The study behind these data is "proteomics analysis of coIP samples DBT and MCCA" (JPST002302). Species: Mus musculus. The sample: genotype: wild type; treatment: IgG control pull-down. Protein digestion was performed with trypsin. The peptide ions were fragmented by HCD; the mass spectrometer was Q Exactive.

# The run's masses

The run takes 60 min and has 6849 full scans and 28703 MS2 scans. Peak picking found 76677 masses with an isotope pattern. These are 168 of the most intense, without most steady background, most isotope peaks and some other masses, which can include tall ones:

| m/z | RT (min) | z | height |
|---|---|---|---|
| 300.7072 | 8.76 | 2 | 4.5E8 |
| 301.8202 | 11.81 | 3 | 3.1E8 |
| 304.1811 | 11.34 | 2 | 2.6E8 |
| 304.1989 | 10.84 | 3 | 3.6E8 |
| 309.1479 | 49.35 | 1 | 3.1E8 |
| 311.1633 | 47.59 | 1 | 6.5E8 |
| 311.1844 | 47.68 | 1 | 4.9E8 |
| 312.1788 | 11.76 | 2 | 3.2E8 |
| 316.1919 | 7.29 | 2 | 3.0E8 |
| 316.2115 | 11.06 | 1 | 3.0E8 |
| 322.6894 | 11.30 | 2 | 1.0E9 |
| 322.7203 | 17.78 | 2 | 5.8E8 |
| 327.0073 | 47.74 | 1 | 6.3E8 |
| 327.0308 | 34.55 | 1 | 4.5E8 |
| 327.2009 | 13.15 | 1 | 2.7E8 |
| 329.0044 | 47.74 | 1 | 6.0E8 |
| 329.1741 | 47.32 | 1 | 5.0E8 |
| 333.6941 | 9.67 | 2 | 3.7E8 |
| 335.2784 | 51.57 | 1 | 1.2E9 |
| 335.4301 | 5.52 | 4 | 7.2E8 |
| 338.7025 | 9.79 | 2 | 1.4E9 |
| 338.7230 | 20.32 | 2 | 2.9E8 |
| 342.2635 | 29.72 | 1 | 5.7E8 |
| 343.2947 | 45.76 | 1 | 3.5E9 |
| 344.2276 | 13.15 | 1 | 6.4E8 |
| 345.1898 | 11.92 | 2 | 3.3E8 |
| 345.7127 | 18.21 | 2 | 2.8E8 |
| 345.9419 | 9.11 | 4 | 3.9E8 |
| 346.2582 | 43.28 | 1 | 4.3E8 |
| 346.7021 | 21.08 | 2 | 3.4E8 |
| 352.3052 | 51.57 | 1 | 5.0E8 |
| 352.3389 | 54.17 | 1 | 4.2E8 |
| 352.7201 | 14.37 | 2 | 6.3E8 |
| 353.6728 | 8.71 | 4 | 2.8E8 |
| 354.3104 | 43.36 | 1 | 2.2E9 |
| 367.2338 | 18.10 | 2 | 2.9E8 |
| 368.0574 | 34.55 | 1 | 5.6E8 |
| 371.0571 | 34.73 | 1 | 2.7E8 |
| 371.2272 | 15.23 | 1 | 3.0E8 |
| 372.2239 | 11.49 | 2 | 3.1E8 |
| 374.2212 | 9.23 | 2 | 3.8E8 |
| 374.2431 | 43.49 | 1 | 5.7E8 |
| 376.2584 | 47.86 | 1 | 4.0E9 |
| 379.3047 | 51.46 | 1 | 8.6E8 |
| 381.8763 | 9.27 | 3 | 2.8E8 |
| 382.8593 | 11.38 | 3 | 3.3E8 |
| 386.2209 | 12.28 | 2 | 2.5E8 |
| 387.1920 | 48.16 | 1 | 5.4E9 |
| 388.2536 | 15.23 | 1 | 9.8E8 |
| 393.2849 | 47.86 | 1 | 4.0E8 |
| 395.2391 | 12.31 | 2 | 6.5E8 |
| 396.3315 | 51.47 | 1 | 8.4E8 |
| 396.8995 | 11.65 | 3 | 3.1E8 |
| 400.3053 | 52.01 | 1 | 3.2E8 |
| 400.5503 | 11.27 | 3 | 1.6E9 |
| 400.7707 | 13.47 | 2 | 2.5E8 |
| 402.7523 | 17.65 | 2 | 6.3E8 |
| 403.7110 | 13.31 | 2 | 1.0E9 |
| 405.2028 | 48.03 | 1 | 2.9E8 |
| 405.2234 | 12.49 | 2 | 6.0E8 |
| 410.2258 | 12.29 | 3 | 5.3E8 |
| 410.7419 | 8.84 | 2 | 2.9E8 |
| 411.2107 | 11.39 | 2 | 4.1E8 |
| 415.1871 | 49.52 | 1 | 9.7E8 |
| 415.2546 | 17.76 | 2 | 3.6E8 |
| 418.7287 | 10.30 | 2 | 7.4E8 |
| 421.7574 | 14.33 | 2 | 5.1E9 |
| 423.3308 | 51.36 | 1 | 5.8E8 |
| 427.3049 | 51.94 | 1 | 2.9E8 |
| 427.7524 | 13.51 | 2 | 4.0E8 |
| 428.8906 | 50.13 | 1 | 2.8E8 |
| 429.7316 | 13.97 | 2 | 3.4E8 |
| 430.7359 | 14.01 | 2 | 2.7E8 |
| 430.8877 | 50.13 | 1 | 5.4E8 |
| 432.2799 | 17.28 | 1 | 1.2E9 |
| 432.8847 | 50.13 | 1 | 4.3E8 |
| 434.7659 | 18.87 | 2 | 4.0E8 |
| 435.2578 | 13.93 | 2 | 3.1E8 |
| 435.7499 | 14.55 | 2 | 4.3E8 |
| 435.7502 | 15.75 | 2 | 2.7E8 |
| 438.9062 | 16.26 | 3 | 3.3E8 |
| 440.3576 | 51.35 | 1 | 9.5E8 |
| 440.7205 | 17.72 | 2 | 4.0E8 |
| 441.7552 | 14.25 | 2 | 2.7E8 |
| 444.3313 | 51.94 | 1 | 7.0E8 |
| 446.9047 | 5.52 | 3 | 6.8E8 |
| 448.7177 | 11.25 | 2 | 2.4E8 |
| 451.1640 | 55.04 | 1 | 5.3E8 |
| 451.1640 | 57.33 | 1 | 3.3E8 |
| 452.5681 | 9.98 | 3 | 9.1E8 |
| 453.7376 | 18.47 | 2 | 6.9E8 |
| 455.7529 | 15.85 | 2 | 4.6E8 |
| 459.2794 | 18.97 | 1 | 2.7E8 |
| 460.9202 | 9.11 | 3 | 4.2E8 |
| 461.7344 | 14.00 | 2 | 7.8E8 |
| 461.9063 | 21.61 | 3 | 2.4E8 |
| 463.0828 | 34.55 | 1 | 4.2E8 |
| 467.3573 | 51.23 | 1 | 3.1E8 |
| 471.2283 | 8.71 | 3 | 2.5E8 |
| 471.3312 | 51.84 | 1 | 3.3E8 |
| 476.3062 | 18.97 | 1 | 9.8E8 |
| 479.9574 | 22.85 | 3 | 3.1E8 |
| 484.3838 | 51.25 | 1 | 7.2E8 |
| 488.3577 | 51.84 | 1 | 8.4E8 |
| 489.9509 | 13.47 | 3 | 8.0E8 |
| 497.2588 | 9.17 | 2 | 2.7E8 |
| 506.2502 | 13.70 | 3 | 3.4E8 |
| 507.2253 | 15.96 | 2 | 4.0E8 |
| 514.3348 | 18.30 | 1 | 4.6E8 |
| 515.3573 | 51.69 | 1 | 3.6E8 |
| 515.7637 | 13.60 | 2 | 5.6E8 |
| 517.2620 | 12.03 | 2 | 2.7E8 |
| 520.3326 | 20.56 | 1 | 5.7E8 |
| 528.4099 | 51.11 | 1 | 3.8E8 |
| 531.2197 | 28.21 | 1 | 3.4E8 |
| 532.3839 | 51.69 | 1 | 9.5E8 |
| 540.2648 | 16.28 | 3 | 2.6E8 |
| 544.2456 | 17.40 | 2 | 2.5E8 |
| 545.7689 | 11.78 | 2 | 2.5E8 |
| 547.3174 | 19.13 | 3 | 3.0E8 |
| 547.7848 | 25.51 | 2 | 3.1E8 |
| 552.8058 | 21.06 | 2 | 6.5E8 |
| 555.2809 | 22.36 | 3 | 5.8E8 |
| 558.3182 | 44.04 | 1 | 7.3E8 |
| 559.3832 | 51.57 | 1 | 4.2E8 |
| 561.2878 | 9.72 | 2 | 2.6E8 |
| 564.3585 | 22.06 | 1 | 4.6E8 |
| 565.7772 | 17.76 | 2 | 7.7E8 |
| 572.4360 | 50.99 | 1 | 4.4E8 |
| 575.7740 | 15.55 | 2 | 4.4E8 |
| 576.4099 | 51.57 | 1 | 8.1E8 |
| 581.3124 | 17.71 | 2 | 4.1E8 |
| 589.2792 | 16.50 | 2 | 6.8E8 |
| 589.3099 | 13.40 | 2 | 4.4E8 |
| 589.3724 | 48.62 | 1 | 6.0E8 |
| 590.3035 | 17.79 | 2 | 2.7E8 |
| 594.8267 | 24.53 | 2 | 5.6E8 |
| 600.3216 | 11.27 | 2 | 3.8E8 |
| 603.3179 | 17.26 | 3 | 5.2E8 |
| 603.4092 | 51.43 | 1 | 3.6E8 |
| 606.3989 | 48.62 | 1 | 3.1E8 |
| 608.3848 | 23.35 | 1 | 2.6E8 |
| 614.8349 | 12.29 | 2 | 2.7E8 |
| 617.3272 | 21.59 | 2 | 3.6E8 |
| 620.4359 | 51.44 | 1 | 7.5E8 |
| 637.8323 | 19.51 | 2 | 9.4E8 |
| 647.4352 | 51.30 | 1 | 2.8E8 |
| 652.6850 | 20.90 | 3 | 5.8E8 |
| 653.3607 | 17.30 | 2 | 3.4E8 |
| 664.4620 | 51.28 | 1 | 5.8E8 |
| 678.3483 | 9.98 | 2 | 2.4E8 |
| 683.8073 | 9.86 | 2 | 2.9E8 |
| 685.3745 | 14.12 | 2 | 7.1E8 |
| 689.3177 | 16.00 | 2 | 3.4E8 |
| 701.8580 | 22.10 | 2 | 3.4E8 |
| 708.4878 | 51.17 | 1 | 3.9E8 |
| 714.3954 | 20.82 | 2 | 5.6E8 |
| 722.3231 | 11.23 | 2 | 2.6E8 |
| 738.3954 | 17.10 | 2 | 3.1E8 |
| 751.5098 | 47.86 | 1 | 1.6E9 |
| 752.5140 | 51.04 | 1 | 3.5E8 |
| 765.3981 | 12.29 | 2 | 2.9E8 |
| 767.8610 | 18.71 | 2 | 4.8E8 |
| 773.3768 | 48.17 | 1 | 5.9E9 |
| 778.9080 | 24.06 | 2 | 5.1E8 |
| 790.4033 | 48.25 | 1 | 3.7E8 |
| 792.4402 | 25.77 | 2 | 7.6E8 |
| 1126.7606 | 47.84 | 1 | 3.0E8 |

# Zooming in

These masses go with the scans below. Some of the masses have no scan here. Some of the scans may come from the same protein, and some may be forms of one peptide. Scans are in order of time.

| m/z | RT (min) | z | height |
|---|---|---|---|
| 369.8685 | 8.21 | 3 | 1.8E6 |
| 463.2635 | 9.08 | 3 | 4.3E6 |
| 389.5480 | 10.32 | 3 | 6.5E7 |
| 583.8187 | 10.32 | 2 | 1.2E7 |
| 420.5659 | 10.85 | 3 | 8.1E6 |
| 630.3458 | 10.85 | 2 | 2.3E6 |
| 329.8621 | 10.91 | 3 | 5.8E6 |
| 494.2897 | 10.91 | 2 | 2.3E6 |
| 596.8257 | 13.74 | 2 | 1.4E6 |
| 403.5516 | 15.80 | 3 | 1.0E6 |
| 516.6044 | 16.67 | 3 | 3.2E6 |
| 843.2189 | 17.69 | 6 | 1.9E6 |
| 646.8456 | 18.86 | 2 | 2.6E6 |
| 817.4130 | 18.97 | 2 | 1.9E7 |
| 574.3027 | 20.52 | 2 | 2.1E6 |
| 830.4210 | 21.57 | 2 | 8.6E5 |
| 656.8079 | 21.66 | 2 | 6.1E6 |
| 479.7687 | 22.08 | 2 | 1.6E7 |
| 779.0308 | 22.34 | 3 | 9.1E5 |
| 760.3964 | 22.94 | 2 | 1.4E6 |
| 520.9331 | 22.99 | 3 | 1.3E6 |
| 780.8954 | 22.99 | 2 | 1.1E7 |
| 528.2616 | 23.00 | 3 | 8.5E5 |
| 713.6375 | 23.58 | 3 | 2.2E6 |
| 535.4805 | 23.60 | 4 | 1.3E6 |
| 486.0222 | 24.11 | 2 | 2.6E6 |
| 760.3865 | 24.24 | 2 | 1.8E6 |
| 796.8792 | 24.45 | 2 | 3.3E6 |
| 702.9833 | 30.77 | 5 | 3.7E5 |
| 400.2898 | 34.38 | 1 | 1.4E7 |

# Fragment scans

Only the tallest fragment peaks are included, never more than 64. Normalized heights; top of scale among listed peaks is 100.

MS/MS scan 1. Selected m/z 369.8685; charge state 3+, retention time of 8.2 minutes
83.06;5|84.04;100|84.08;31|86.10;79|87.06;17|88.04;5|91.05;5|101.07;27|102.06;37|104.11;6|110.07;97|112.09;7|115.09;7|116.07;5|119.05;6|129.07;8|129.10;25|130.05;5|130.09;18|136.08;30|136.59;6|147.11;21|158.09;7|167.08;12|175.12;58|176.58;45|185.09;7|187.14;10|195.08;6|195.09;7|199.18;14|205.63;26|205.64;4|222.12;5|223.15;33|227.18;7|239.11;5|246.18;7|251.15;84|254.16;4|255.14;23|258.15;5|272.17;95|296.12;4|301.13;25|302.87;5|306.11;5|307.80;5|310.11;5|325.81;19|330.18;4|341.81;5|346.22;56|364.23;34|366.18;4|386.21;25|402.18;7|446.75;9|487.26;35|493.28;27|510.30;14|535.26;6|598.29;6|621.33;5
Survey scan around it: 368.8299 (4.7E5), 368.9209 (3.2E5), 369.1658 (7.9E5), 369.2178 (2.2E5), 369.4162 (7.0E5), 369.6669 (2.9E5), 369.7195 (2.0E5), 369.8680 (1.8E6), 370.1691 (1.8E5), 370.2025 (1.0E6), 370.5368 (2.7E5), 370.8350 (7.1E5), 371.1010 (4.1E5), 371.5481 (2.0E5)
Annotation: 84.04 is immonium E-H2O | 86.10 is immonium L/I | 87.06 is immonium N | 101.07 is immonium Q | 102.06 is immonium E | 110.07 is immonium H | 112.09 is immonium R-NH3 | 136.59 is y(2)++ | 158.09 is y(1)-NH3 | 175.12 is y(1) | 199.18 is internal LL-CO | 223.15 is a(2) | 227.18 is internal LL | 251.15 is b(2) | 254.16 is y(2)-H2O | 255.14 is y(2)-NH3 | 272.17 is y(2) | 346.22 is b(3)-H2O | 364.23 is b(3) | 386.21 is y(3) | 487.26 is y(4) | 493.28 is b(4) | 598.29 is y(5)-NH3 | 621.33 is b(5)
Match: HLLEQTNPR (prob. 99%)
Source protein: Methylthioribose-1-phosphate isomerase (Mri1, Q9CQT1)

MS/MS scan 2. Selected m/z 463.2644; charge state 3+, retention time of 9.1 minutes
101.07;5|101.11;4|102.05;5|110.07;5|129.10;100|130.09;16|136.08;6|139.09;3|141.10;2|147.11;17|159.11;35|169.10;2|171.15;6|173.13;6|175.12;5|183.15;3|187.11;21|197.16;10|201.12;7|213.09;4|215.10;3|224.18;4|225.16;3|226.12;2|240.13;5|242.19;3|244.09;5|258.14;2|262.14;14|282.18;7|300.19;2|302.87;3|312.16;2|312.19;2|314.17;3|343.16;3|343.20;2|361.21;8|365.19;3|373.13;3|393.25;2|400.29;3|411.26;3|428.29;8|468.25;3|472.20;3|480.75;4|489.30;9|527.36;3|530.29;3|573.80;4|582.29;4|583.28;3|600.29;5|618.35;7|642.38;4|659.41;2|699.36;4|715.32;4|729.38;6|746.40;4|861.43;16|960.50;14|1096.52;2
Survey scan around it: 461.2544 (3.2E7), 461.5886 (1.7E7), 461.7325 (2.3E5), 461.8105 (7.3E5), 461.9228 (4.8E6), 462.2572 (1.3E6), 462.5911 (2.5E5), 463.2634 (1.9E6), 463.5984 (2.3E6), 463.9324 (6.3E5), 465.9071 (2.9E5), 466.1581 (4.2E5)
Annotation: 101.07 is immonium Q | 101.11 is a(1) | 102.05 is immonium E | 129.10 is y(1)-H2O | 130.09 is y(1)-NH3 | 147.11 is y(1) | 224.18 is b(2)-H2O | 225.16 is b(2)-NH3 | 242.19 is b(2) | 262.14 is y(2) | 282.18 is internal LSV-H2O | 300.19 is internal LSV | 312.19 is b(3)-NH3 | 314.17 is internal VVD | 343.16 is internal VDQ | 343.20 is y(3)-H2O | 361.21 is y(3) | 365.19 is y(6)-NH3++ | 373.13 is internal DQE | 400.29 is a(4) | 411.26 is b(4)-NH3 | 428.29 is b(4) | 472.20 is internal VDQE | 480.75 is y(8)++ | 489.30 is y(4) | 527.36 is b(5) | 530.29 is y(9)++ | 573.80 is y(10)++ | 618.35 is y(5) | 642.38 is b(6) | 729.38 is y(6)-NH3 | 746.40 is y(6) | 861.43 is y(7) | 960.50 is y(8)
Match: KLSVVDQEKVDK (prob. 99%)
Source protein: Beta-enolase (Eno3, P21550)

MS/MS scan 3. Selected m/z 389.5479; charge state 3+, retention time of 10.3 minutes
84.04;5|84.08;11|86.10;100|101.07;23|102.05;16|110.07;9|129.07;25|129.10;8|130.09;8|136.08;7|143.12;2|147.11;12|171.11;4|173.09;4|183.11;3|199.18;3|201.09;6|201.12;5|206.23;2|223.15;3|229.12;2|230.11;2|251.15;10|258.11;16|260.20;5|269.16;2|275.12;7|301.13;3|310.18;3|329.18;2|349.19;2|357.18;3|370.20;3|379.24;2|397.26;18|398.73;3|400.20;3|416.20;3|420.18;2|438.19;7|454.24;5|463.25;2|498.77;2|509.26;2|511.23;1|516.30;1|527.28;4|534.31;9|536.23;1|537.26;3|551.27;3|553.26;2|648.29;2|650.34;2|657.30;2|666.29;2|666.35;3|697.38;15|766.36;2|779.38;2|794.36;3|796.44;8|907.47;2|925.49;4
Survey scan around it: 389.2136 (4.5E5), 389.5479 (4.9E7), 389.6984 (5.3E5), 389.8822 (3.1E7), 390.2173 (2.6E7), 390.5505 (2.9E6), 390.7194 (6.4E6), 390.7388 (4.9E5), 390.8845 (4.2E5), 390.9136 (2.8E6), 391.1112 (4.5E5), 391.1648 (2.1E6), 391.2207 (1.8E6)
Annotation: 84.04 is immonium E-H2O | 84.08 is immonium K-NH3 | 86.10 is immonium L/I | 101.07 is internal GA-CO | 102.05 is immonium E | 110.07 is immonium H | 129.07 is internal GA | 129.10 is y(1)-H2O | 130.09 is y(1)-NH3 | 136.08 is immonium Y | 143.12 is a(2) | 147.11 is y(1) | 171.11 is b(2) | 173.09 is internal AE-CO | 201.09 is internal AE | 201.12 is internal EV-CO | 223.15 is internal HL-CO | 229.12 is internal EV | 251.15 is internal HL | 258.11 is internal GAE | 260.20 is y(2) | 275.12 is internal HH | 301.13 is internal YH | 349.19 is y(5)++ | 357.18 is internal GAEV | 379.24 is y(3)-H2O | 397.26 is y(3) | 398.73 is y(6)++ | 400.20 is internal VYH | 438.19 is internal YHH | 454.24 is y(7)-H2O++ | 463.25 is y(7)++ | 498.77 is y(8)++ | 516.30 is y(4)-H2O | 527.28 is y(9)++ | 534.31 is y(4) | 537.26 is internal VYHH | 551.27 is internal YHHL | 697.38 is y(5) | 796.44 is y(6) | 907.47 is y(7)-H2O | 925.49 is y(7)
Match: IGAEVYHHLK (prob. 99%)
Source protein: Beta-enolase (Eno3, P21550)

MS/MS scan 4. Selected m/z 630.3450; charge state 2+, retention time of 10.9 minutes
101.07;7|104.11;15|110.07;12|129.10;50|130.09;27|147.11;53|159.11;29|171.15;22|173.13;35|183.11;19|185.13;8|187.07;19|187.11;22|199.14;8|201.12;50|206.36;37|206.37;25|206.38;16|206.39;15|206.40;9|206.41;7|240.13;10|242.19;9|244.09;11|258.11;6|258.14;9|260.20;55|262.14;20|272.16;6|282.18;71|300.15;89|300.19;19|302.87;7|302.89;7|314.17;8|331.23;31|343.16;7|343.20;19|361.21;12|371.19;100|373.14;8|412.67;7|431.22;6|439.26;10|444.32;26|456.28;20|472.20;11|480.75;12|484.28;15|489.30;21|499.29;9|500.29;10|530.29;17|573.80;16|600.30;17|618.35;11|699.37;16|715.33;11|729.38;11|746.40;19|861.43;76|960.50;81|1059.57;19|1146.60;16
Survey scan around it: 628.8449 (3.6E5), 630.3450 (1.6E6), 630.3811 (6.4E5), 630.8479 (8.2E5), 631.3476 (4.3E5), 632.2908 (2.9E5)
Against scan 2, the neutral mass is about 128.10 Da lighter. The peaks in common include that scan's y(4), y(5), y(6), y(7), y(8), y(8)++, y(9)++ and y(10)++. Moved by the same mass: scan 2's b(4) to 300.19 (b(3) here).
Annotation: 101.07 is immonium Q | 129.10 is y(1)-H2O | 130.09 is y(1)-NH3 | 147.11 is y(1) | 159.11 is internal SV-CO | 171.15 is internal VV-CO | 173.13 is a(2) | 183.11 is b(2)-H2O | 187.11 is internal SV | 199.14 is internal VV | 201.12 is b(2) | 240.13 is internal EK-H2O | 244.09 is internal DQ | 258.11 is internal QE | 258.14 is internal EK | 262.14 is y(2) | 282.18 is b(3)-H2O | 300.19 is b(3) | 314.17 is internal VVD | 343.16 is internal VDQ | 343.20 is y(3)-H2O | 361.21 is y(3) | 373.14 is internal DQE | 431.22 is y(7)++ | 472.20 is internal VDQE | 480.75 is y(8)++ | 489.30 is y(4) | 530.29 is y(9)++ | 573.80 is y(10)++ | 618.35 is y(5) | 729.38 is y(6)-NH3 | 746.40 is y(6) | 861.43 is y(7) | 960.50 is y(8) | 1059.57 is y(9) | 1146.60 is y(10)
Match: LSVVDQEKVDK (prob. 99%)
Source protein: Beta-enolase (Eno3, P21550)

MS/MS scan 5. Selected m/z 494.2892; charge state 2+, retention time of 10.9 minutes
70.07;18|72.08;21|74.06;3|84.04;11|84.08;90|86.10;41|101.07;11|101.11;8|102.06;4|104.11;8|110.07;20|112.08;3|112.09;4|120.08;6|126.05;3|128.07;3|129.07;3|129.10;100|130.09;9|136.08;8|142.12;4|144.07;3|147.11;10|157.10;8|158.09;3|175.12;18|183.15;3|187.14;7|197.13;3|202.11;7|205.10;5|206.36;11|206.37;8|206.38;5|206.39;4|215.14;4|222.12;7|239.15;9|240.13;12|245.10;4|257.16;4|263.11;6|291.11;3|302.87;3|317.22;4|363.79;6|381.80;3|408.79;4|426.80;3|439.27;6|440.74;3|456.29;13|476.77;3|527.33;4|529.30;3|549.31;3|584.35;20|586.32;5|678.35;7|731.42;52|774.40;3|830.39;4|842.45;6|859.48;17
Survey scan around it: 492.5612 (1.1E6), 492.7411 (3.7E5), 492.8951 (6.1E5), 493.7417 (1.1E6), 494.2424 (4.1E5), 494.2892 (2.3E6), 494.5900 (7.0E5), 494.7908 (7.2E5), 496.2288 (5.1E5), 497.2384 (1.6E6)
Annotation: 70.07 is immonium P | 84.04 is immonium Q-NH3 | 84.08 is immonium K-NH3 | 86.10 is immonium L/I | 101.07 is immonium Q | 101.11 is a(1) | 112.09 is immonium R-NH3 | 120.08 is immonium F | 158.09 is y(1)-NH3 | 175.12 is y(1) | 222.12 is b(4)-H2O++ | 239.15 is b(2)-H2O | 240.13 is b(2)-NH3 | 257.16 is b(2) | 439.27 is y(4)-NH3 | 456.29 is y(4) | 527.33 is y(5) | 584.35 is y(6) | 731.42 is y(7) | 842.45 is y(8)-NH3 | 859.48 is y(8)
Match: KQFGAPLAR (prob. 99%)
Source protein: Isobutyryl-CoA dehydrogenase, mitochondrial (Acad8, Q9D7B6)

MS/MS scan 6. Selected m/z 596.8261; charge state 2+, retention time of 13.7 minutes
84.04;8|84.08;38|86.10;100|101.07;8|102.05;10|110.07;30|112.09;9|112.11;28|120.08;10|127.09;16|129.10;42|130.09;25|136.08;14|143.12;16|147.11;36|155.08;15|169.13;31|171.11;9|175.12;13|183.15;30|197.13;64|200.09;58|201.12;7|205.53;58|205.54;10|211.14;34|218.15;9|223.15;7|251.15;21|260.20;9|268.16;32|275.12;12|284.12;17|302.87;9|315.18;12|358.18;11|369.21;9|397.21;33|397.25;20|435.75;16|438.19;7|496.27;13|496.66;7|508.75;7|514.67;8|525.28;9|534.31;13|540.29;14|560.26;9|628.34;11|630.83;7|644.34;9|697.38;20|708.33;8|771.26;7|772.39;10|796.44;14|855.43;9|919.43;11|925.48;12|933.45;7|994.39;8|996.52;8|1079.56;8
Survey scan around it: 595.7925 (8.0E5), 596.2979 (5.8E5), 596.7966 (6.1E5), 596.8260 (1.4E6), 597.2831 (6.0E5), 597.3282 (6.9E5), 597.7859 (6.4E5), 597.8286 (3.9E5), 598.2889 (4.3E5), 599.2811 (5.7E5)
Annotation: no ion series assigned
Match: unknown

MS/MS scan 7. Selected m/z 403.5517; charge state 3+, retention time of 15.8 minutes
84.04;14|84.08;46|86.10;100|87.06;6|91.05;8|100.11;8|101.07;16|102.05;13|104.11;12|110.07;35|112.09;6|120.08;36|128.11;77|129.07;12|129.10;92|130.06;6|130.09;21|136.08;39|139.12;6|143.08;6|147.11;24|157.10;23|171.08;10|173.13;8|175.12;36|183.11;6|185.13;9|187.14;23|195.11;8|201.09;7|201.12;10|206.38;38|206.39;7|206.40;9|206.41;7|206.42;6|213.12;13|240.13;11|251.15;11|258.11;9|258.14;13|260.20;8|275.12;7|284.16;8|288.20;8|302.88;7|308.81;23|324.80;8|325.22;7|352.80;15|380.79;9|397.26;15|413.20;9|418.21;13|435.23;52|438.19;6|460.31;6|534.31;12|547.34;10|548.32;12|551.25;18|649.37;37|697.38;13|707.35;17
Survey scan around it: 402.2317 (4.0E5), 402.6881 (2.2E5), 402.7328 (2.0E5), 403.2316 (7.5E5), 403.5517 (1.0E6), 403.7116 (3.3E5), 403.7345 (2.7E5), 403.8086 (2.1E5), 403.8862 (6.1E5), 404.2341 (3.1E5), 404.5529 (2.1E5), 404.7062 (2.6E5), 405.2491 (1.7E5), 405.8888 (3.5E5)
Relative to scan 3, this peptide measures about 42.01 Da heavier. Recurring here: scan 3's y(1), y(2), y(3), y(4) and y(5). Shifted by that mass: that scan's b(2) to 213.12.
Annotation: 84.04 is immonium E-H2O | 84.08 is immonium K-NH3 | 86.10 is immonium L/I | 102.05 is immonium E | 110.07 is immonium H | 128.11 is a(1) | 129.10 is y(1)-H2O | 130.09 is y(1)-NH3 | 136.08 is immonium Y | 147.11 is y(1) | 185.13 is a(2) | 195.11 is b(2)-H2O | 213.12 is b(2) | 258.11 is internal GAE | 260.20 is y(2) | 284.16 is b(3) | 397.26 is y(3) | 413.20 is b(4) | 438.19 is internal YHH | 534.31 is y(4) | 697.38 is y(5)
Match: [+42.0106]-IGAEVYHHLK (prob. 70%)
Source protein: Beta-enolase (Eno3, P21550), if the peptide is right

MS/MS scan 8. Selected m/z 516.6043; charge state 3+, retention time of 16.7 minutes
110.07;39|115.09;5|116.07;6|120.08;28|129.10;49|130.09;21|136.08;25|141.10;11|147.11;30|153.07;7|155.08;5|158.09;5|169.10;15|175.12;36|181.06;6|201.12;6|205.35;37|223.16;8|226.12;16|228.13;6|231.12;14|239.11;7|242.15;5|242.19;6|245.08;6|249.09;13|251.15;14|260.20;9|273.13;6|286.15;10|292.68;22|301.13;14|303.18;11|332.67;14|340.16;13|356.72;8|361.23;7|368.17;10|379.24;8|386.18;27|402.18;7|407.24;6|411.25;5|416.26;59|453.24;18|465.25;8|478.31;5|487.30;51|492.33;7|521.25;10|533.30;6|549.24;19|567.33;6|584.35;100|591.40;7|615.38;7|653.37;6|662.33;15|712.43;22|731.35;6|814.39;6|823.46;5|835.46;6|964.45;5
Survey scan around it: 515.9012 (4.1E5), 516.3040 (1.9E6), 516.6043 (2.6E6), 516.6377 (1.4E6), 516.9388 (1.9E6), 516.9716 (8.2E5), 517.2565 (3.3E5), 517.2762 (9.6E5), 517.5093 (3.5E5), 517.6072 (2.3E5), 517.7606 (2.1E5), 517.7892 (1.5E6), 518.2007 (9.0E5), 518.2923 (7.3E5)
Annotation: 110.07 is immonium H | 120.08 is immonium F | 136.08 is immonium Y | 141.10 is internal PA-CO | 158.09 is y(1)-NH3 | 169.10 is internal PA | 175.12 is y(1) | 201.12 is internal LS | 239.11 is internal TH | 242.15 is internal LQ | 273.13 is internal HY-CO | 286.15 is y(2)-NH3 | 292.68 is y(5)++ | 301.13 is internal HY | 303.18 is y(2) | 368.17 is b(3)-H2O | 386.18 is b(3) | 402.18 is internal THY | 416.26 is y(3) | 487.30 is y(4) | 521.25 is a(4) | 549.24 is b(4) | 567.33 is y(5)-NH3 | 584.35 is y(5) | 662.33 is b(5) | 731.35 is b(6)-H2O | 964.45 is b(8)
Match: FTHYLSTNPALQR (prob. 99%)
Source protein: LINE-1 retrotransposable element ORF1 protein (O08905)
Likely co-fragmented peptide: LKHLVDEPQNLIK (3+), giving 147.11 is y(1) | 242.19 is b(2) | 260.20 is y(2) | 379.24 is b(3) | 492.33 is b(4) | 591.40 is b(5) | 615.38 is y(5) | 712.43 is y(6) | 835.46 is b(7)

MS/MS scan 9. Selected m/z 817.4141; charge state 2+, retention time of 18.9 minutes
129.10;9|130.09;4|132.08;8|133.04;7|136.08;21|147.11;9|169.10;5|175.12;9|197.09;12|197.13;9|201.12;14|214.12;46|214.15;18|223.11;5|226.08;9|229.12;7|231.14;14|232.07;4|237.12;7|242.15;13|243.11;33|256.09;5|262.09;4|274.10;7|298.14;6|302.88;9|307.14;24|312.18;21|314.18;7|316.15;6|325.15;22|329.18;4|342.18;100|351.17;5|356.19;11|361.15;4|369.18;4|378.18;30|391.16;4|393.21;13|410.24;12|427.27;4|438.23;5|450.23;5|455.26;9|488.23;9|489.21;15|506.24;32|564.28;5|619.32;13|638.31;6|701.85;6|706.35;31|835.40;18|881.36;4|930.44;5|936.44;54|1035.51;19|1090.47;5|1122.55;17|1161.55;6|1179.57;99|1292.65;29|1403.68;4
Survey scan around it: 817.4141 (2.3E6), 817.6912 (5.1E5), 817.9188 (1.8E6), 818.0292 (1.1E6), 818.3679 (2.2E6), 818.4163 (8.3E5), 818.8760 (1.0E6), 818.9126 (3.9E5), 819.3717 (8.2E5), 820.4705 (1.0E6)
Annotation: 129.10 is y(1)-H2O | 130.09 is y(1)-NH3 | 133.04 is immonium C(cam) | 147.11 is y(1) | 197.09 is b(2)-NH3 | 201.12 is internal VT | 214.12 is b(2) | 214.15 is internal QI-CO | 232.07 is internal AC[+57.0215] | 242.15 is internal QI | 243.11 is internal NQ | 307.14 is y(2) | 314.18 is a(3) | 325.15 is b(3)-NH3 | 329.18 is internal SLQ | 342.18 is b(3) | 356.19 is internal NQI | 361.15 is y(3)-NH3 | 378.18 is y(3) | 427.27 is a(4) | 438.23 is b(4)-NH3 | 455.26 is b(4) | 488.23 is y(4)-H2O | 489.21 is y(4)-NH3 | 506.24 is y(4) | 619.32 is y(5) | 638.31 is y(12)-NH3++ | 701.85 is y(13)-H2O++ | 706.35 is y(6) | 835.40 is y(7) | 936.44 is y(8) | 1035.51 is y(9) | 1122.55 is y(10) | 1161.55 is y(11)-H2O | 1179.57 is y(11) | 1292.65 is y(12) | 1403.68 is y(13)-NH3
Match: VNQIGSVTESLQAC[+57.0215]K (prob. 50%); VNQIGSVTESIQAC[+57.0215]K (prob. 50%)
Source protein: Beta-enolase (Eno3, P21550) (or a close relative)

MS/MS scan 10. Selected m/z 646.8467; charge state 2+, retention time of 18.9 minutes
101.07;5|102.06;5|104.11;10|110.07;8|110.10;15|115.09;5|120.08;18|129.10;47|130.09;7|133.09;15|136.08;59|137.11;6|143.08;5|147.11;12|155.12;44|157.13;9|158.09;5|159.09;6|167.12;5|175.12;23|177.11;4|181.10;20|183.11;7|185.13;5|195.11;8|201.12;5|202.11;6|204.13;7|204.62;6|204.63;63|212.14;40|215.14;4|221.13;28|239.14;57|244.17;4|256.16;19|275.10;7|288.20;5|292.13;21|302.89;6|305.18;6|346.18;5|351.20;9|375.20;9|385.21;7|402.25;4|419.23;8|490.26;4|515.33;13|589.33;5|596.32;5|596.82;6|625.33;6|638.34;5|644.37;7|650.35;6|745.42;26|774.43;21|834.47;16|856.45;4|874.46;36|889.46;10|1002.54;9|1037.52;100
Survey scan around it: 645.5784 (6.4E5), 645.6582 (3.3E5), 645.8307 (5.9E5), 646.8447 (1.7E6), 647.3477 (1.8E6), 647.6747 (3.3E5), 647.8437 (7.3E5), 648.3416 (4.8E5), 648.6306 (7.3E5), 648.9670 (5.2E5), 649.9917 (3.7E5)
Annotation: 102.06 is immonium E | 136.08 is immonium Y | 158.09 is y(1)-NH3 | 175.12 is y(1) | 239.14 is b(2)-NH3 | 256.16 is b(2) | 288.20 is y(2) | 402.25 is y(3) | 419.23 is b(3) | 515.33 is y(4) | 638.34 is precursor-NH3++ | 644.37 is y(5) | 745.42 is y(6) | 856.45 is y(7)-H2O | 874.46 is y(7) | 1037.52 is y(8)
Match: [+26.0157]-TKYETELNLR (prob. 45%)
Source protein: Keratin, type I cytoskeletal 14 (KRT14, P02533, Homo sapiens) (or a close relative), a common contaminant, if the peptide is right

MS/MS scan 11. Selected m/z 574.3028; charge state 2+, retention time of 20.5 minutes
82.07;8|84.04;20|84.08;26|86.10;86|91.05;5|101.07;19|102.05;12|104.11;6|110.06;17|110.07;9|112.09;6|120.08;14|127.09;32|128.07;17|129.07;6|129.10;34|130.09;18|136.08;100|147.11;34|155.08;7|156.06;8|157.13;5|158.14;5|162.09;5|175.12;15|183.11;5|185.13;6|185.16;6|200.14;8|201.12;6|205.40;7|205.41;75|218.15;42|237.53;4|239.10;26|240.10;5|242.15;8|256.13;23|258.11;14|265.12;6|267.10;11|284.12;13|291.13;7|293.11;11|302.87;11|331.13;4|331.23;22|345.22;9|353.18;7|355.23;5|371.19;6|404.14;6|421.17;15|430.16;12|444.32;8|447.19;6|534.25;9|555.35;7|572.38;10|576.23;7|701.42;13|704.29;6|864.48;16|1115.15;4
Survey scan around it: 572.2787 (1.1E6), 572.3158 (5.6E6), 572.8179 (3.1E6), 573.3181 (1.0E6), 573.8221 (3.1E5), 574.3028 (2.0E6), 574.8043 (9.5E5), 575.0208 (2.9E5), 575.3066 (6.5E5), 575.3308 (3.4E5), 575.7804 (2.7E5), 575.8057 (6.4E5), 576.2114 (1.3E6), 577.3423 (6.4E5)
Annotation: 84.04 is immonium E-H2O | 84.08 is immonium K-NH3 | 86.10 is immonium L/I | 101.07 is immonium Q | 102.05 is immonium E | 127.09 is a(1) | 129.10 is y(1)-H2O | 130.09 is y(1)-NH3 | 136.08 is immonium Y | 147.11 is y(1) | 155.08 is b(1) | 157.13 is internal IA-CO | 185.13 is internal IA | 200.14 is y(2)-H2O | 201.12 is y(2)-NH3 | 218.15 is y(2) | 240.10 is internal EQ-H2O | 242.15 is internal QL | 256.13 is a(2) | 258.11 is internal EQ | 265.12 is internal EY-CO | 267.10 is b(2)-NH3 | 284.12 is b(2) | 293.11 is internal EY | 331.23 is y(3) | 353.18 is internal EQL-H2O | 355.23 is internal QLI | 371.19 is internal EQL | 421.17 is internal YEQ | 430.16 is b(3)-NH3 | 444.32 is y(4) | 447.19 is b(3) | 534.25 is internal YEQL | 555.35 is y(5)-NH3 | 572.38 is y(5) | 576.23 is b(4) | 701.42 is y(6) | 704.29 is b(5) | 864.48 is y(7)
Match: [+26.0157]-QEYEQLIAK (prob. 90%)
Source protein: Keratin, type I cytoskeletal 9 (KRT9, P35527, Homo sapiens) (or a close relative), a common contaminant

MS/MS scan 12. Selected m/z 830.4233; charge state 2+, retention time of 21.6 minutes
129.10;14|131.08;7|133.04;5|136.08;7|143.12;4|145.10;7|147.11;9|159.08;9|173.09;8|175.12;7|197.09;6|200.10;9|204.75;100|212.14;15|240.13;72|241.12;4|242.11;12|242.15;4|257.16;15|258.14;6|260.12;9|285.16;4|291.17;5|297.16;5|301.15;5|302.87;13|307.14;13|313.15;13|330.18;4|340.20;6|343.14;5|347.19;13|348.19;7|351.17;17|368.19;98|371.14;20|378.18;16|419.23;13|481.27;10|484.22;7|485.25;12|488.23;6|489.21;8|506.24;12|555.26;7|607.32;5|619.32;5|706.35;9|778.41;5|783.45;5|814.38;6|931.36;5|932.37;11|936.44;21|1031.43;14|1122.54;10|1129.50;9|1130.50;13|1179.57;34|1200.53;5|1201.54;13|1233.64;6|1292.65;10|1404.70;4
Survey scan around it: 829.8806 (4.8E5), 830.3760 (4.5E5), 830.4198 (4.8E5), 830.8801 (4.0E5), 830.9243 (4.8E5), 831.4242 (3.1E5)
Annotation: 129.10 is y(1)-H2O | 133.04 is immonium C(cam) | 147.11 is y(1) | 200.10 is internal QA | 212.14 is a(2) | 240.13 is b(2) | 242.15 is internal QI | 258.14 is internal IGS | 307.14 is y(2) | 340.20 is a(3) | 351.17 is b(3)-NH3 | 368.19 is b(3) | 378.18 is y(3) | 481.27 is b(4) | 488.23 is y(4)-H2O | 489.21 is y(4)-NH3 | 506.24 is y(4) | 607.32 is b(6)-H2O | 619.32 is y(5) | 706.35 is y(6) | 936.44 is y(8) | 1122.54 is y(10) | 1179.57 is y(11) | 1292.65 is y(12)
Match: [+26.0157]-VNQIGSVTESIQAC[+57.0215]K (prob. 60%); [+26.0157]-VNQIGSVTESLQAC[+57.0215]K (prob. 25%)
Source protein: Beta-enolase (Eno3, P21550) (or a close relative)

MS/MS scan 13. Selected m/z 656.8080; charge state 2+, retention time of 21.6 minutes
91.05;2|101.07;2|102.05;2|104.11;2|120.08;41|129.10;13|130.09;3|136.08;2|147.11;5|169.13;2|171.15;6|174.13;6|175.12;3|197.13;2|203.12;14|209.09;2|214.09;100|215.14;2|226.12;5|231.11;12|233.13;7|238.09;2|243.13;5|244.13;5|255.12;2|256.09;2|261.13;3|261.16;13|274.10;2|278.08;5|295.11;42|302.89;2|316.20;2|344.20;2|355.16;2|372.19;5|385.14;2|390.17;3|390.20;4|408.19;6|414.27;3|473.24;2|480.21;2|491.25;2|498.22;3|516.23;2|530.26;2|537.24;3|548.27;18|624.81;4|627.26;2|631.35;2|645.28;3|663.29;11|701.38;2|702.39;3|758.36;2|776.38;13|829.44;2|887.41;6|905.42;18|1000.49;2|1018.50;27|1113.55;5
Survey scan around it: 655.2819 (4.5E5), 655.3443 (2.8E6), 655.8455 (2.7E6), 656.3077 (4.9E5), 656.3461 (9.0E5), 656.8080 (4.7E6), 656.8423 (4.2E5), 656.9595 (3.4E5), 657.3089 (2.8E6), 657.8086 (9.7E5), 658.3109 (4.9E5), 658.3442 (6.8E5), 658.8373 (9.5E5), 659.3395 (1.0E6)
Annotation: 102.05 is immonium E | 120.08 is immonium F | 129.10 is y(1)-H2O | 130.09 is y(1)-NH3 | 147.11 is y(1) | 215.14 is internal IE-CO | 231.11 is b(2)-CH4SO | 233.13 is internal M[+15.9949]I-CO | 243.13 is internal IE | 244.13 is y(2)-NH3 | 256.09 is internal DGT-H2O | 261.13 is internal M[+15.9949]I | 261.16 is y(2) | 274.10 is internal DGT | 295.11 is b(2) | 344.20 is b(3)-CH4SO | 372.19 is y(3)-H2O | 390.17 is internal M[+15.9949]IE | 390.20 is y(3) | 408.19 is b(3) | 473.24 is y(4)-H2O | 491.25 is y(4) | 530.26 is y(5)-H2O | 537.24 is b(4) | 548.27 is y(5) | 624.81 is precursor-CH4SO++ | 645.28 is y(6)-H2O | 663.29 is y(6) | 758.36 is y(7)-H2O | 776.38 is y(7) | 887.41 is y(8)-H2O | 905.42 is y(8) | 1000.49 is y(9)-H2O | 1018.50 is y(9)
Match: FM[+15.9949]IELDGTENK (prob. 99%)
Source protein: Beta-enolase (Eno3, P21550)

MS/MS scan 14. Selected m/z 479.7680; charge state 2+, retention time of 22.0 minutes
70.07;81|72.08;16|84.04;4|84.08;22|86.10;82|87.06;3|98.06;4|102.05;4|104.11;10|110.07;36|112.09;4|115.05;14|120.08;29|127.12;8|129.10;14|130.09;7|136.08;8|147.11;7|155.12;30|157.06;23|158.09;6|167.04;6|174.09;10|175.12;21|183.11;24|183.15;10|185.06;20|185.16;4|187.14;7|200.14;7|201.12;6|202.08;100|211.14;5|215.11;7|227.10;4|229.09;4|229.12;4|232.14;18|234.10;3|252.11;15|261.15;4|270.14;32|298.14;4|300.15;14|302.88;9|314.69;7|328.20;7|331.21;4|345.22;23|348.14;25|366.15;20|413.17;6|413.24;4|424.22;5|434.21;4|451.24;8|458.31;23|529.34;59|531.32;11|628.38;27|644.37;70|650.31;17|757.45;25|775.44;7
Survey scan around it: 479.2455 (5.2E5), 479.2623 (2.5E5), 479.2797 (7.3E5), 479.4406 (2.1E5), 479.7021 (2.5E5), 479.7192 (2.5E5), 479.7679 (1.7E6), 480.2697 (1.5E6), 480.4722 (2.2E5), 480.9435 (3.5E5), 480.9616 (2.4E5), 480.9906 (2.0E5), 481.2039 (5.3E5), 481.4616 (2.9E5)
Annotation: 86.10 is immonium L/I | 87.06 is immonium N | 112.09 is immonium R-NH3 | 158.09 is y(1)-NH3 | 174.09 is a(2) | 175.12 is y(1) | 185.06 is b(2)-NH3 | 201.12 is internal ID-CO | 202.08 is b(2) | 215.11 is y(2)-NH3 | 229.12 is internal ID | 232.14 is y(2) | 298.14 is b(3)-NH3 | 300.15 is internal IDA | 328.20 is y(3)-NH3 | 345.22 is y(3) | 413.17 is b(4)-NH3 | 413.24 is internal IDAL | 458.31 is y(4) | 529.34 is y(5) | 644.37 is y(6) | 757.45 is y(7)
Match: SNIDALLGR (prob. 99%)
Source protein: RNA-binding protein Raly (Raly, Q64012)

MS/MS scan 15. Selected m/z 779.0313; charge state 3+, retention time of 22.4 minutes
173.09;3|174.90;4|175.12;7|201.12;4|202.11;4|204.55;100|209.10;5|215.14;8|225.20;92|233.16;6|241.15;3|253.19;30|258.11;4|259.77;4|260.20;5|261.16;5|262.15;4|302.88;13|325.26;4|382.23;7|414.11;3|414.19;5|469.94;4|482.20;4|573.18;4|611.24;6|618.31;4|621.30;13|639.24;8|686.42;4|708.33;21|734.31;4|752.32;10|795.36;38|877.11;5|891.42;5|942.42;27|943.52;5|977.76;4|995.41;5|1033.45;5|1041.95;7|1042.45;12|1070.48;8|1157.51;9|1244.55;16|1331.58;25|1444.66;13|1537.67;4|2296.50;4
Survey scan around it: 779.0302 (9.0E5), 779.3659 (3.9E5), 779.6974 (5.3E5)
Annotation: 175.12 is y(1) | 201.12 is internal LS | 209.10 is internal AH | 225.20 is a(2) | 253.19 is b(2) | 262.15 is y(2) | 382.23 is b(3) | 621.30 is y(6) | 708.33 is y(7) | 795.36 is y(8) | 891.42 is b(8) | 942.42 is y(9) | 1041.95 is y(20)++ | 1042.45 is y(20)++ 13C | 1070.48 is y(10) | 1157.51 is y(11) | 1244.55 is y(12) | 1331.58 is y(13) | 1444.66 is y(14)
Match: [+26.0157]-LLEGEDAHLSSSQFSSGSQSSR (prob. 85%)
Source protein: Keratin, type I cytoskeletal 14 (KRT14, P02533, Homo sapiens) (or a close relative), a common contaminant

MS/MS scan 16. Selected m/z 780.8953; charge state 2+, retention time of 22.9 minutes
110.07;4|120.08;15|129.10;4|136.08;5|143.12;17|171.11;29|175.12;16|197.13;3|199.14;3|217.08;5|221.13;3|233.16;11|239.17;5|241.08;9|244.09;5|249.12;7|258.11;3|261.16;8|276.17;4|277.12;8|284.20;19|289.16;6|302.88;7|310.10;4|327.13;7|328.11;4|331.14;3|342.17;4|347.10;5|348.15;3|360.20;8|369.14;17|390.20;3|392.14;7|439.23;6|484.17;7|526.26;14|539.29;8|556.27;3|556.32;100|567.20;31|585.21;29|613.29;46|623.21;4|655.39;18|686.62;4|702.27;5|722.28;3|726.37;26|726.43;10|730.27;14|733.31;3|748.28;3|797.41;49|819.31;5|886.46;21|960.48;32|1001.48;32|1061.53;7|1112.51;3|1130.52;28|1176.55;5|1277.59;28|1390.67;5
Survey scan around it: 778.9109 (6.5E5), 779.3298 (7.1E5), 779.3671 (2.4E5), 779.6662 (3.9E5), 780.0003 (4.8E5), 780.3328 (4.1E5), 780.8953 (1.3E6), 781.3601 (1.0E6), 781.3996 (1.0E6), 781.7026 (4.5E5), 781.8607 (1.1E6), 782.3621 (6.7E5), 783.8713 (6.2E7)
Annotation: 120.08 is immonium F | 143.12 is a(2) | 171.11 is b(2) | 175.12 is y(1) | 197.13 is internal VP | 233.16 is internal IF-CO | 249.12 is internal FE-CO | 261.16 is internal IF | 277.12 is internal FE | 284.20 is b(3) | 289.16 is y(2) | 331.14 is internal C[+57.0215]AV | 347.10 is internal DC[+57.0215]A | 360.20 is y(3) | 390.20 is internal IFE | 392.14 is internal FED | 539.29 is y(5)-NH3 | 556.32 is y(5) | 655.39 is y(6) | 726.43 is y(7) | 886.46 is y(8) | 1001.48 is y(9) | 1112.51 is y(10)-H2O | 1130.52 is y(10) | 1277.59 is y(11) | 1390.67 is y(12)
Match: AVIFEDC[+57.0215]AVPVANR (prob. 99%)
Source protein: Isobutyryl-CoA dehydrogenase, mitochondrial (Acad8, Q9D7B6)
Likely co-fragmented peptide: QEQDTYALSSYTR (2+), giving 258.11 is b(2) | 276.17 is y(2) | 439.23 is y(3) | 526.26 is y(4) | 613.29 is y(5) | 797.41 is y(7) | 960.48 is y(8) | 1061.53 is y(9) | 1176.55 is y(10)

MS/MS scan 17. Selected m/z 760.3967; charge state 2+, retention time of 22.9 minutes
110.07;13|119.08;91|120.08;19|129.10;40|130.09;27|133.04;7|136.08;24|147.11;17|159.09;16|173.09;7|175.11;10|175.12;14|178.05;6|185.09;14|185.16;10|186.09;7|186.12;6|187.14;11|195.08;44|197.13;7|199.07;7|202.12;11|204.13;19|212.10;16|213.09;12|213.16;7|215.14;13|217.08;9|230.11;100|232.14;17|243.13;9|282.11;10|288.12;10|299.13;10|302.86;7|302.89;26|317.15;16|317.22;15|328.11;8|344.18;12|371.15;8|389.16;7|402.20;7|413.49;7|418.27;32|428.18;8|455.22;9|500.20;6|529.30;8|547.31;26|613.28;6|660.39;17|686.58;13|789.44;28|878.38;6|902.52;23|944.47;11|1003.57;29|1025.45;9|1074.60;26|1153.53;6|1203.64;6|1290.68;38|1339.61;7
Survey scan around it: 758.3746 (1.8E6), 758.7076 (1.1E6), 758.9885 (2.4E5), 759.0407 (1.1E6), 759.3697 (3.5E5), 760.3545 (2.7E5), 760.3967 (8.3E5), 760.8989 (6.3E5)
Annotation: 129.10 is y(1)-H2O | 130.09 is y(1)-NH3 | 147.11 is y(1) | 173.09 is internal AT | 186.12 is y(2)-H2O | 187.14 is internal TL-CO | 197.13 is internal TL-H2O | 199.07 is internal SE-H2O | 202.12 is a(2) | 204.13 is y(2) | 212.10 is b(2)-H2O | 213.09 is b(2)-NH3 | 215.14 is internal TL | 217.08 is internal SE | 230.11 is b(2) | 243.13 is internal LE | 288.12 is internal SEA | 299.13 is b(3)-H2O | 317.15 is b(3) | 317.22 is y(3) | 344.18 is internal TLE | 389.16 is internal SEAT | 418.27 is y(4) | 428.18 is b(4)-H2O | 500.20 is b(5)-NH3 | 529.30 is y(5)-H2O | 547.31 is y(5) | 660.39 is y(6) | 789.44 is y(7) | 902.52 is y(8) | 1003.57 is y(9) | 1074.60 is y(10) | 1203.64 is y(11) | 1290.68 is y(12)
Match: TQSEATLEIETLGK (prob. 99%)
Source protein: LINE-1 retrotransposable element ORF1 protein (O08905)

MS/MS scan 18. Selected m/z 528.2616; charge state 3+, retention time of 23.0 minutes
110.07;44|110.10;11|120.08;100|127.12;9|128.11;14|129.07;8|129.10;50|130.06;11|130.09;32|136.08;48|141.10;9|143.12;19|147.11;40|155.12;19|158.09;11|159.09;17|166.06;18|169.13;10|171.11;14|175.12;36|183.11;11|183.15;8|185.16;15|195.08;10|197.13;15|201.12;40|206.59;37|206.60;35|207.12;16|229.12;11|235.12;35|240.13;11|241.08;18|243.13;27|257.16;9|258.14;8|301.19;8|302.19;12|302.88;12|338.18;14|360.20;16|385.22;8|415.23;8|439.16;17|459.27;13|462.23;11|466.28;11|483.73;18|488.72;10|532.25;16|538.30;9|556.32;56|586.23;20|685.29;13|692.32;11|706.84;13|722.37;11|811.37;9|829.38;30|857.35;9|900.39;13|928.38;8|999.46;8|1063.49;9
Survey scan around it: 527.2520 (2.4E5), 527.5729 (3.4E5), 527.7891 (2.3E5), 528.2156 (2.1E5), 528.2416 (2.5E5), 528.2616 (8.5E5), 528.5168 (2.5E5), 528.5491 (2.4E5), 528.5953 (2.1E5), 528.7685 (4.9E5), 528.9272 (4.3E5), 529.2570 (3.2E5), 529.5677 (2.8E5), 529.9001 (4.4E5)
Relative to scan 16, the neutral mass is about 21.99 Da heavier. Recurring here: scan 16's b(2), y(1), y(3) and y(5).
Annotation: 120.08 is immonium F | 143.12 is a(2) | 158.09 is y(1)-NH3 | 171.11 is b(2) | 175.12 is y(1) | 360.20 is y(3) | 459.27 is y(4) | 556.32 is y(5) | 706.84 is y(12)++ | 857.35 is b(7) | 900.39 is a(8) | 928.38 is b(8)
Match: AVIFEDC[+57.0215]AVPVANR plus a sodium ion in place of a proton (+21.982 Da), site not determined (prob. 90%)
Source protein: Isobutyryl-CoA dehydrogenase, mitochondrial (Acad8, Q9D7B6)

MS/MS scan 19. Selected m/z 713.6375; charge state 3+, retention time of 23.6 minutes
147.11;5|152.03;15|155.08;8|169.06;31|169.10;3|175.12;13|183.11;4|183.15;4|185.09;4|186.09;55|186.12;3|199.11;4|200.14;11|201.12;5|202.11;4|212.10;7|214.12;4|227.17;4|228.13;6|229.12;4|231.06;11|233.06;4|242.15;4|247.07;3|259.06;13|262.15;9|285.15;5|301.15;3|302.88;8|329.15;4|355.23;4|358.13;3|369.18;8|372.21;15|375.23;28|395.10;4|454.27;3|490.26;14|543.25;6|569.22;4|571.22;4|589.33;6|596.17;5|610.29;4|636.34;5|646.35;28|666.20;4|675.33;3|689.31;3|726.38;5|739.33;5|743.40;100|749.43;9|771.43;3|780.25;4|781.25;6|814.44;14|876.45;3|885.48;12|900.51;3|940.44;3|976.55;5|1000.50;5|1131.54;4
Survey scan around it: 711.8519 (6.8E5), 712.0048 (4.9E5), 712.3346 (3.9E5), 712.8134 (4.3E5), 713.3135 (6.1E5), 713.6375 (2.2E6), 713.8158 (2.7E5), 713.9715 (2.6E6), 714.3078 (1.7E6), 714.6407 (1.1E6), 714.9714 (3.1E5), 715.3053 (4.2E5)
Annotation: 155.08 is internal PG | 169.06 is b(2)-NH3 | 169.10 is internal AP | 175.12 is y(1) | 183.11 is internal LS-H2O | 186.09 is b(2) | 186.12 is internal VN-CO | 200.14 is internal QV-CO | 201.12 is internal LS | 214.12 is internal VN | 228.13 is internal QV | 229.12 is internal VE | 247.07 is internal MD | 262.15 is y(2) | 285.15 is b(3) | 369.18 is internal PGVD | 372.21 is y(7)++ | 375.23 is y(3) | 490.26 is y(4) | 589.33 is y(5) | 646.35 is y(6) | 666.20 is b(7) | 726.38 is y(7)-NH3 | 743.40 is y(7) | 780.25 is b(8) | 814.44 is y(8) | 885.48 is y(9) | 1000.50 is y(10) | 1131.54 is y(11)
Match: GQVGGDVNVEMDAAPGVDLSR with an iron(III) ion in place of three protons (+52.911 Da); the site is not settled (prob. 90%)
Source protein: Keratin, type I cytoskeletal 14 (KRT14, P02533, Homo sapiens) (or a close relative), a common contaminant

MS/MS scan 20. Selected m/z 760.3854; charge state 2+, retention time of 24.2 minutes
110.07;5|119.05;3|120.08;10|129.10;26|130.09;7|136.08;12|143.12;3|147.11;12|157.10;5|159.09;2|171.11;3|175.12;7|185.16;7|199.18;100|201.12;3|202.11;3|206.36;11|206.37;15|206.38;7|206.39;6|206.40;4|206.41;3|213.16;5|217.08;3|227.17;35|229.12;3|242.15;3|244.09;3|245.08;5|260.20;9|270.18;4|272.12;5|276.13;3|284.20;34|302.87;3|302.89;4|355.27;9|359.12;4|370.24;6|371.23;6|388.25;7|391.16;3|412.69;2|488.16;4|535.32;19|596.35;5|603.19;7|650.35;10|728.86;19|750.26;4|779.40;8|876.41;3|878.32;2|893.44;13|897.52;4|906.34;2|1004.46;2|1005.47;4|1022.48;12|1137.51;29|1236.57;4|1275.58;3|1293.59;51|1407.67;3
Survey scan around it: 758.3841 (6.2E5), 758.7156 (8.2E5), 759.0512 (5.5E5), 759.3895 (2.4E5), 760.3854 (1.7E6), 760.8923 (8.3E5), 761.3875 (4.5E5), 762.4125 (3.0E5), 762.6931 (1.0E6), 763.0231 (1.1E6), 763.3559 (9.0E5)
Annotation: 120.08 is immonium F | 129.10 is y(1)-H2O | 130.09 is y(1)-NH3 | 143.12 is internal IG-CO | 147.11 is y(1) | 157.10 is internal GV | 171.11 is internal IG | 199.18 is a(2) | 217.08 is internal DE-CO | 227.17 is b(2) | 242.15 is internal QL | 244.09 is internal EN | 245.08 is internal DE | 260.20 is y(2) | 270.18 is internal IGV | 272.12 is internal GVD | 276.13 is internal FQ | 284.20 is b(3) | 359.12 is internal DEN | 370.24 is y(3)-H2O | 371.23 is y(3)-NH3 | 388.25 is y(3) | 391.16 is internal DFQ | 488.16 is internal DENE | 535.32 is y(4) | 650.35 is y(5) | 779.40 is y(6) | 876.41 is y(7)-NH3 | 893.44 is y(7) | 1004.46 is y(8)-H2O | 1022.48 is y(8) | 1137.51 is y(9) | 1236.57 is y(10) | 1275.58 is y(11)-H2O | 1293.59 is y(11)
Match: IIGVDENEDFQLK (prob. 80%); IIGVDENEDFQIK (prob. 20%)
Source protein: LINE-1 retrotransposable element ORF1 protein (O08905)

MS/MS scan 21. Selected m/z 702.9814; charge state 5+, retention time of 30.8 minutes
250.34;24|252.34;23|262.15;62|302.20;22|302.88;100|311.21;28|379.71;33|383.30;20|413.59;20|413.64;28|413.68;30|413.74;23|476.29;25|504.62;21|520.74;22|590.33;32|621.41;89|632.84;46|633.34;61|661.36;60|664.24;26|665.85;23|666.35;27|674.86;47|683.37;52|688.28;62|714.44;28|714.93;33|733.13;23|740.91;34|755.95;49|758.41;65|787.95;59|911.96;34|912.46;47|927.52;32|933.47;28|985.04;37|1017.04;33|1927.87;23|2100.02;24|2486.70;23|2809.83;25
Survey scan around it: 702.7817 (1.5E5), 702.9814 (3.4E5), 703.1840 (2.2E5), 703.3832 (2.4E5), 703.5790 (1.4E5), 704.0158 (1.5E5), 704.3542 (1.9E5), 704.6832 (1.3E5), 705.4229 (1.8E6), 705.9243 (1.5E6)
Annotation: no ion series assigned
Match: unassigned

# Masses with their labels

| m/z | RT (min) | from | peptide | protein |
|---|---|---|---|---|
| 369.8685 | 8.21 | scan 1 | HLLEQTNPR | Mri1 |
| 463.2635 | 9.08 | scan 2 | KLSVVDQEKVDK | Eno3 |
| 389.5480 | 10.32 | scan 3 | IGAEVYHHLK | Eno3 |
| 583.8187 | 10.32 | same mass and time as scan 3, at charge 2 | IGAEVYHHLK | Eno3 |
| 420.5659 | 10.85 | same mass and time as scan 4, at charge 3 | LSVVDQEKVDK | Eno3 |
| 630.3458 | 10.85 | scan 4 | LSVVDQEKVDK | Eno3 |
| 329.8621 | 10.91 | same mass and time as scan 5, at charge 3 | KQFGAPLAR | Acad8 |
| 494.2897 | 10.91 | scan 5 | KQFGAPLAR | Acad8 |
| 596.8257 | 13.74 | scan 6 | unlabelled | - |
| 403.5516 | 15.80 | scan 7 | [+42.0106]-IGAEVYHHLK (uncertain) | Eno3, if the peptide is right |
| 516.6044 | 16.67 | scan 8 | FTHYLSTNPALQR | LINE-1 retrotransposable element ORF1 protein (O08905) |
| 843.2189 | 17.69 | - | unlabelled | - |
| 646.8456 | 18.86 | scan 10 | [+26.0157]-TKYETELNLR (only a guess) | KRT14 of Homo sapiens (or a close relative), a contaminant, if the peptide is right |
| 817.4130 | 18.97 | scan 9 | VNQIGSVTESLQAC[+57.0215]K (I or L uncertain) | Eno3 (or a close relative) |
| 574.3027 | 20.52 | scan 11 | [+26.0157]-QEYEQLIAK | KRT9 of Homo sapiens (or a close relative), a contaminant |
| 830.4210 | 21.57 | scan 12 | [+26.0157]-VNQIGSVTESIQAC[+57.0215]K (I or L uncertain) | Eno3 (or a close relative) |
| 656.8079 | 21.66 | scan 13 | FM[+15.9949]IELDGTENK | Eno3 |
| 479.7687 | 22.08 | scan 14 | SNIDALLGR | Raly |
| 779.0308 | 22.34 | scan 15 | [+26.0157]-LLEGEDAHLSSSQFSSGSQSSR | KRT14 of Homo sapiens (or a close relative), a contaminant |
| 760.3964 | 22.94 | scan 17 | TQSEATLEIETLGK | LINE-1 retrotransposable element ORF1 protein (O08905) |
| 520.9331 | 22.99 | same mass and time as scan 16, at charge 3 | AVIFEDC[+57.0215]AVPVANR | Acad8 |
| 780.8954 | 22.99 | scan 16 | AVIFEDC[+57.0215]AVPVANR | Acad8 |
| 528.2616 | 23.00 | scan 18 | AVIFEDC[+57.0215]AVPVANR plus a sodium ion in place of a proton (+21.982 Da), site not determined | Acad8 |
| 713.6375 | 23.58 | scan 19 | GQVGGDVNVEMDAAPGVDLSR with an iron(III) ion in place of three protons (+52.911 Da) (unlocalised) | KRT14 of Homo sapiens (or a close relative), a contaminant |
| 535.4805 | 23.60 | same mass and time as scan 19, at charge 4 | GQVGGDVNVEMDAAPGVDLSR and an iron(III) ion in place of three protons (+52.911 Da), position not fixed by the fragments | KRT14 of Homo sapiens (or a close relative), a contaminant |
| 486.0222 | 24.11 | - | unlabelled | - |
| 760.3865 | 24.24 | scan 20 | IIGVDENEDFQLK (I or L uncertain) | LINE-1 retrotransposable element ORF1 protein (O08905) |
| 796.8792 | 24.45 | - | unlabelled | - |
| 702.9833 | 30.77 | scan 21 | unlabelled | - |
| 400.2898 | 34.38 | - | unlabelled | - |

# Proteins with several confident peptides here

- Scans 2, 3, 4, 9, 12 and 13: 6 peptides of Beta-enolase (Eno3, P21550). These scans cover residues 81-103, 184-193 and 344-358 of its 434 residues. 2 of the peptides could also come from a close relative. Scan 7 may belong here too.
- Scans 5, 16 and 18: 2 peptides of Isobutyryl-CoA dehydrogenase, mitochondrial (Acad8, Q9D7B6). These scans cover residues 243-256 and 301-309 of its 413 residues.
- Scans 8, 17 and 20: 3 peptides of LINE-1 retrotransposable element ORF1 protein (O08905). These scans cover residues 134-147, 209-221 and 352-364 of its 384 residues.
- Scans 15 and 19: 2 peptides of Keratin, type I cytoskeletal 14 (KRT14, P02533, Homo sapiens), a common contaminant. These scans cover residues 262-282 and 418-439 of its 472 residues. 1 of the peptides could also come from a close relative. Scan 10 may belong here too.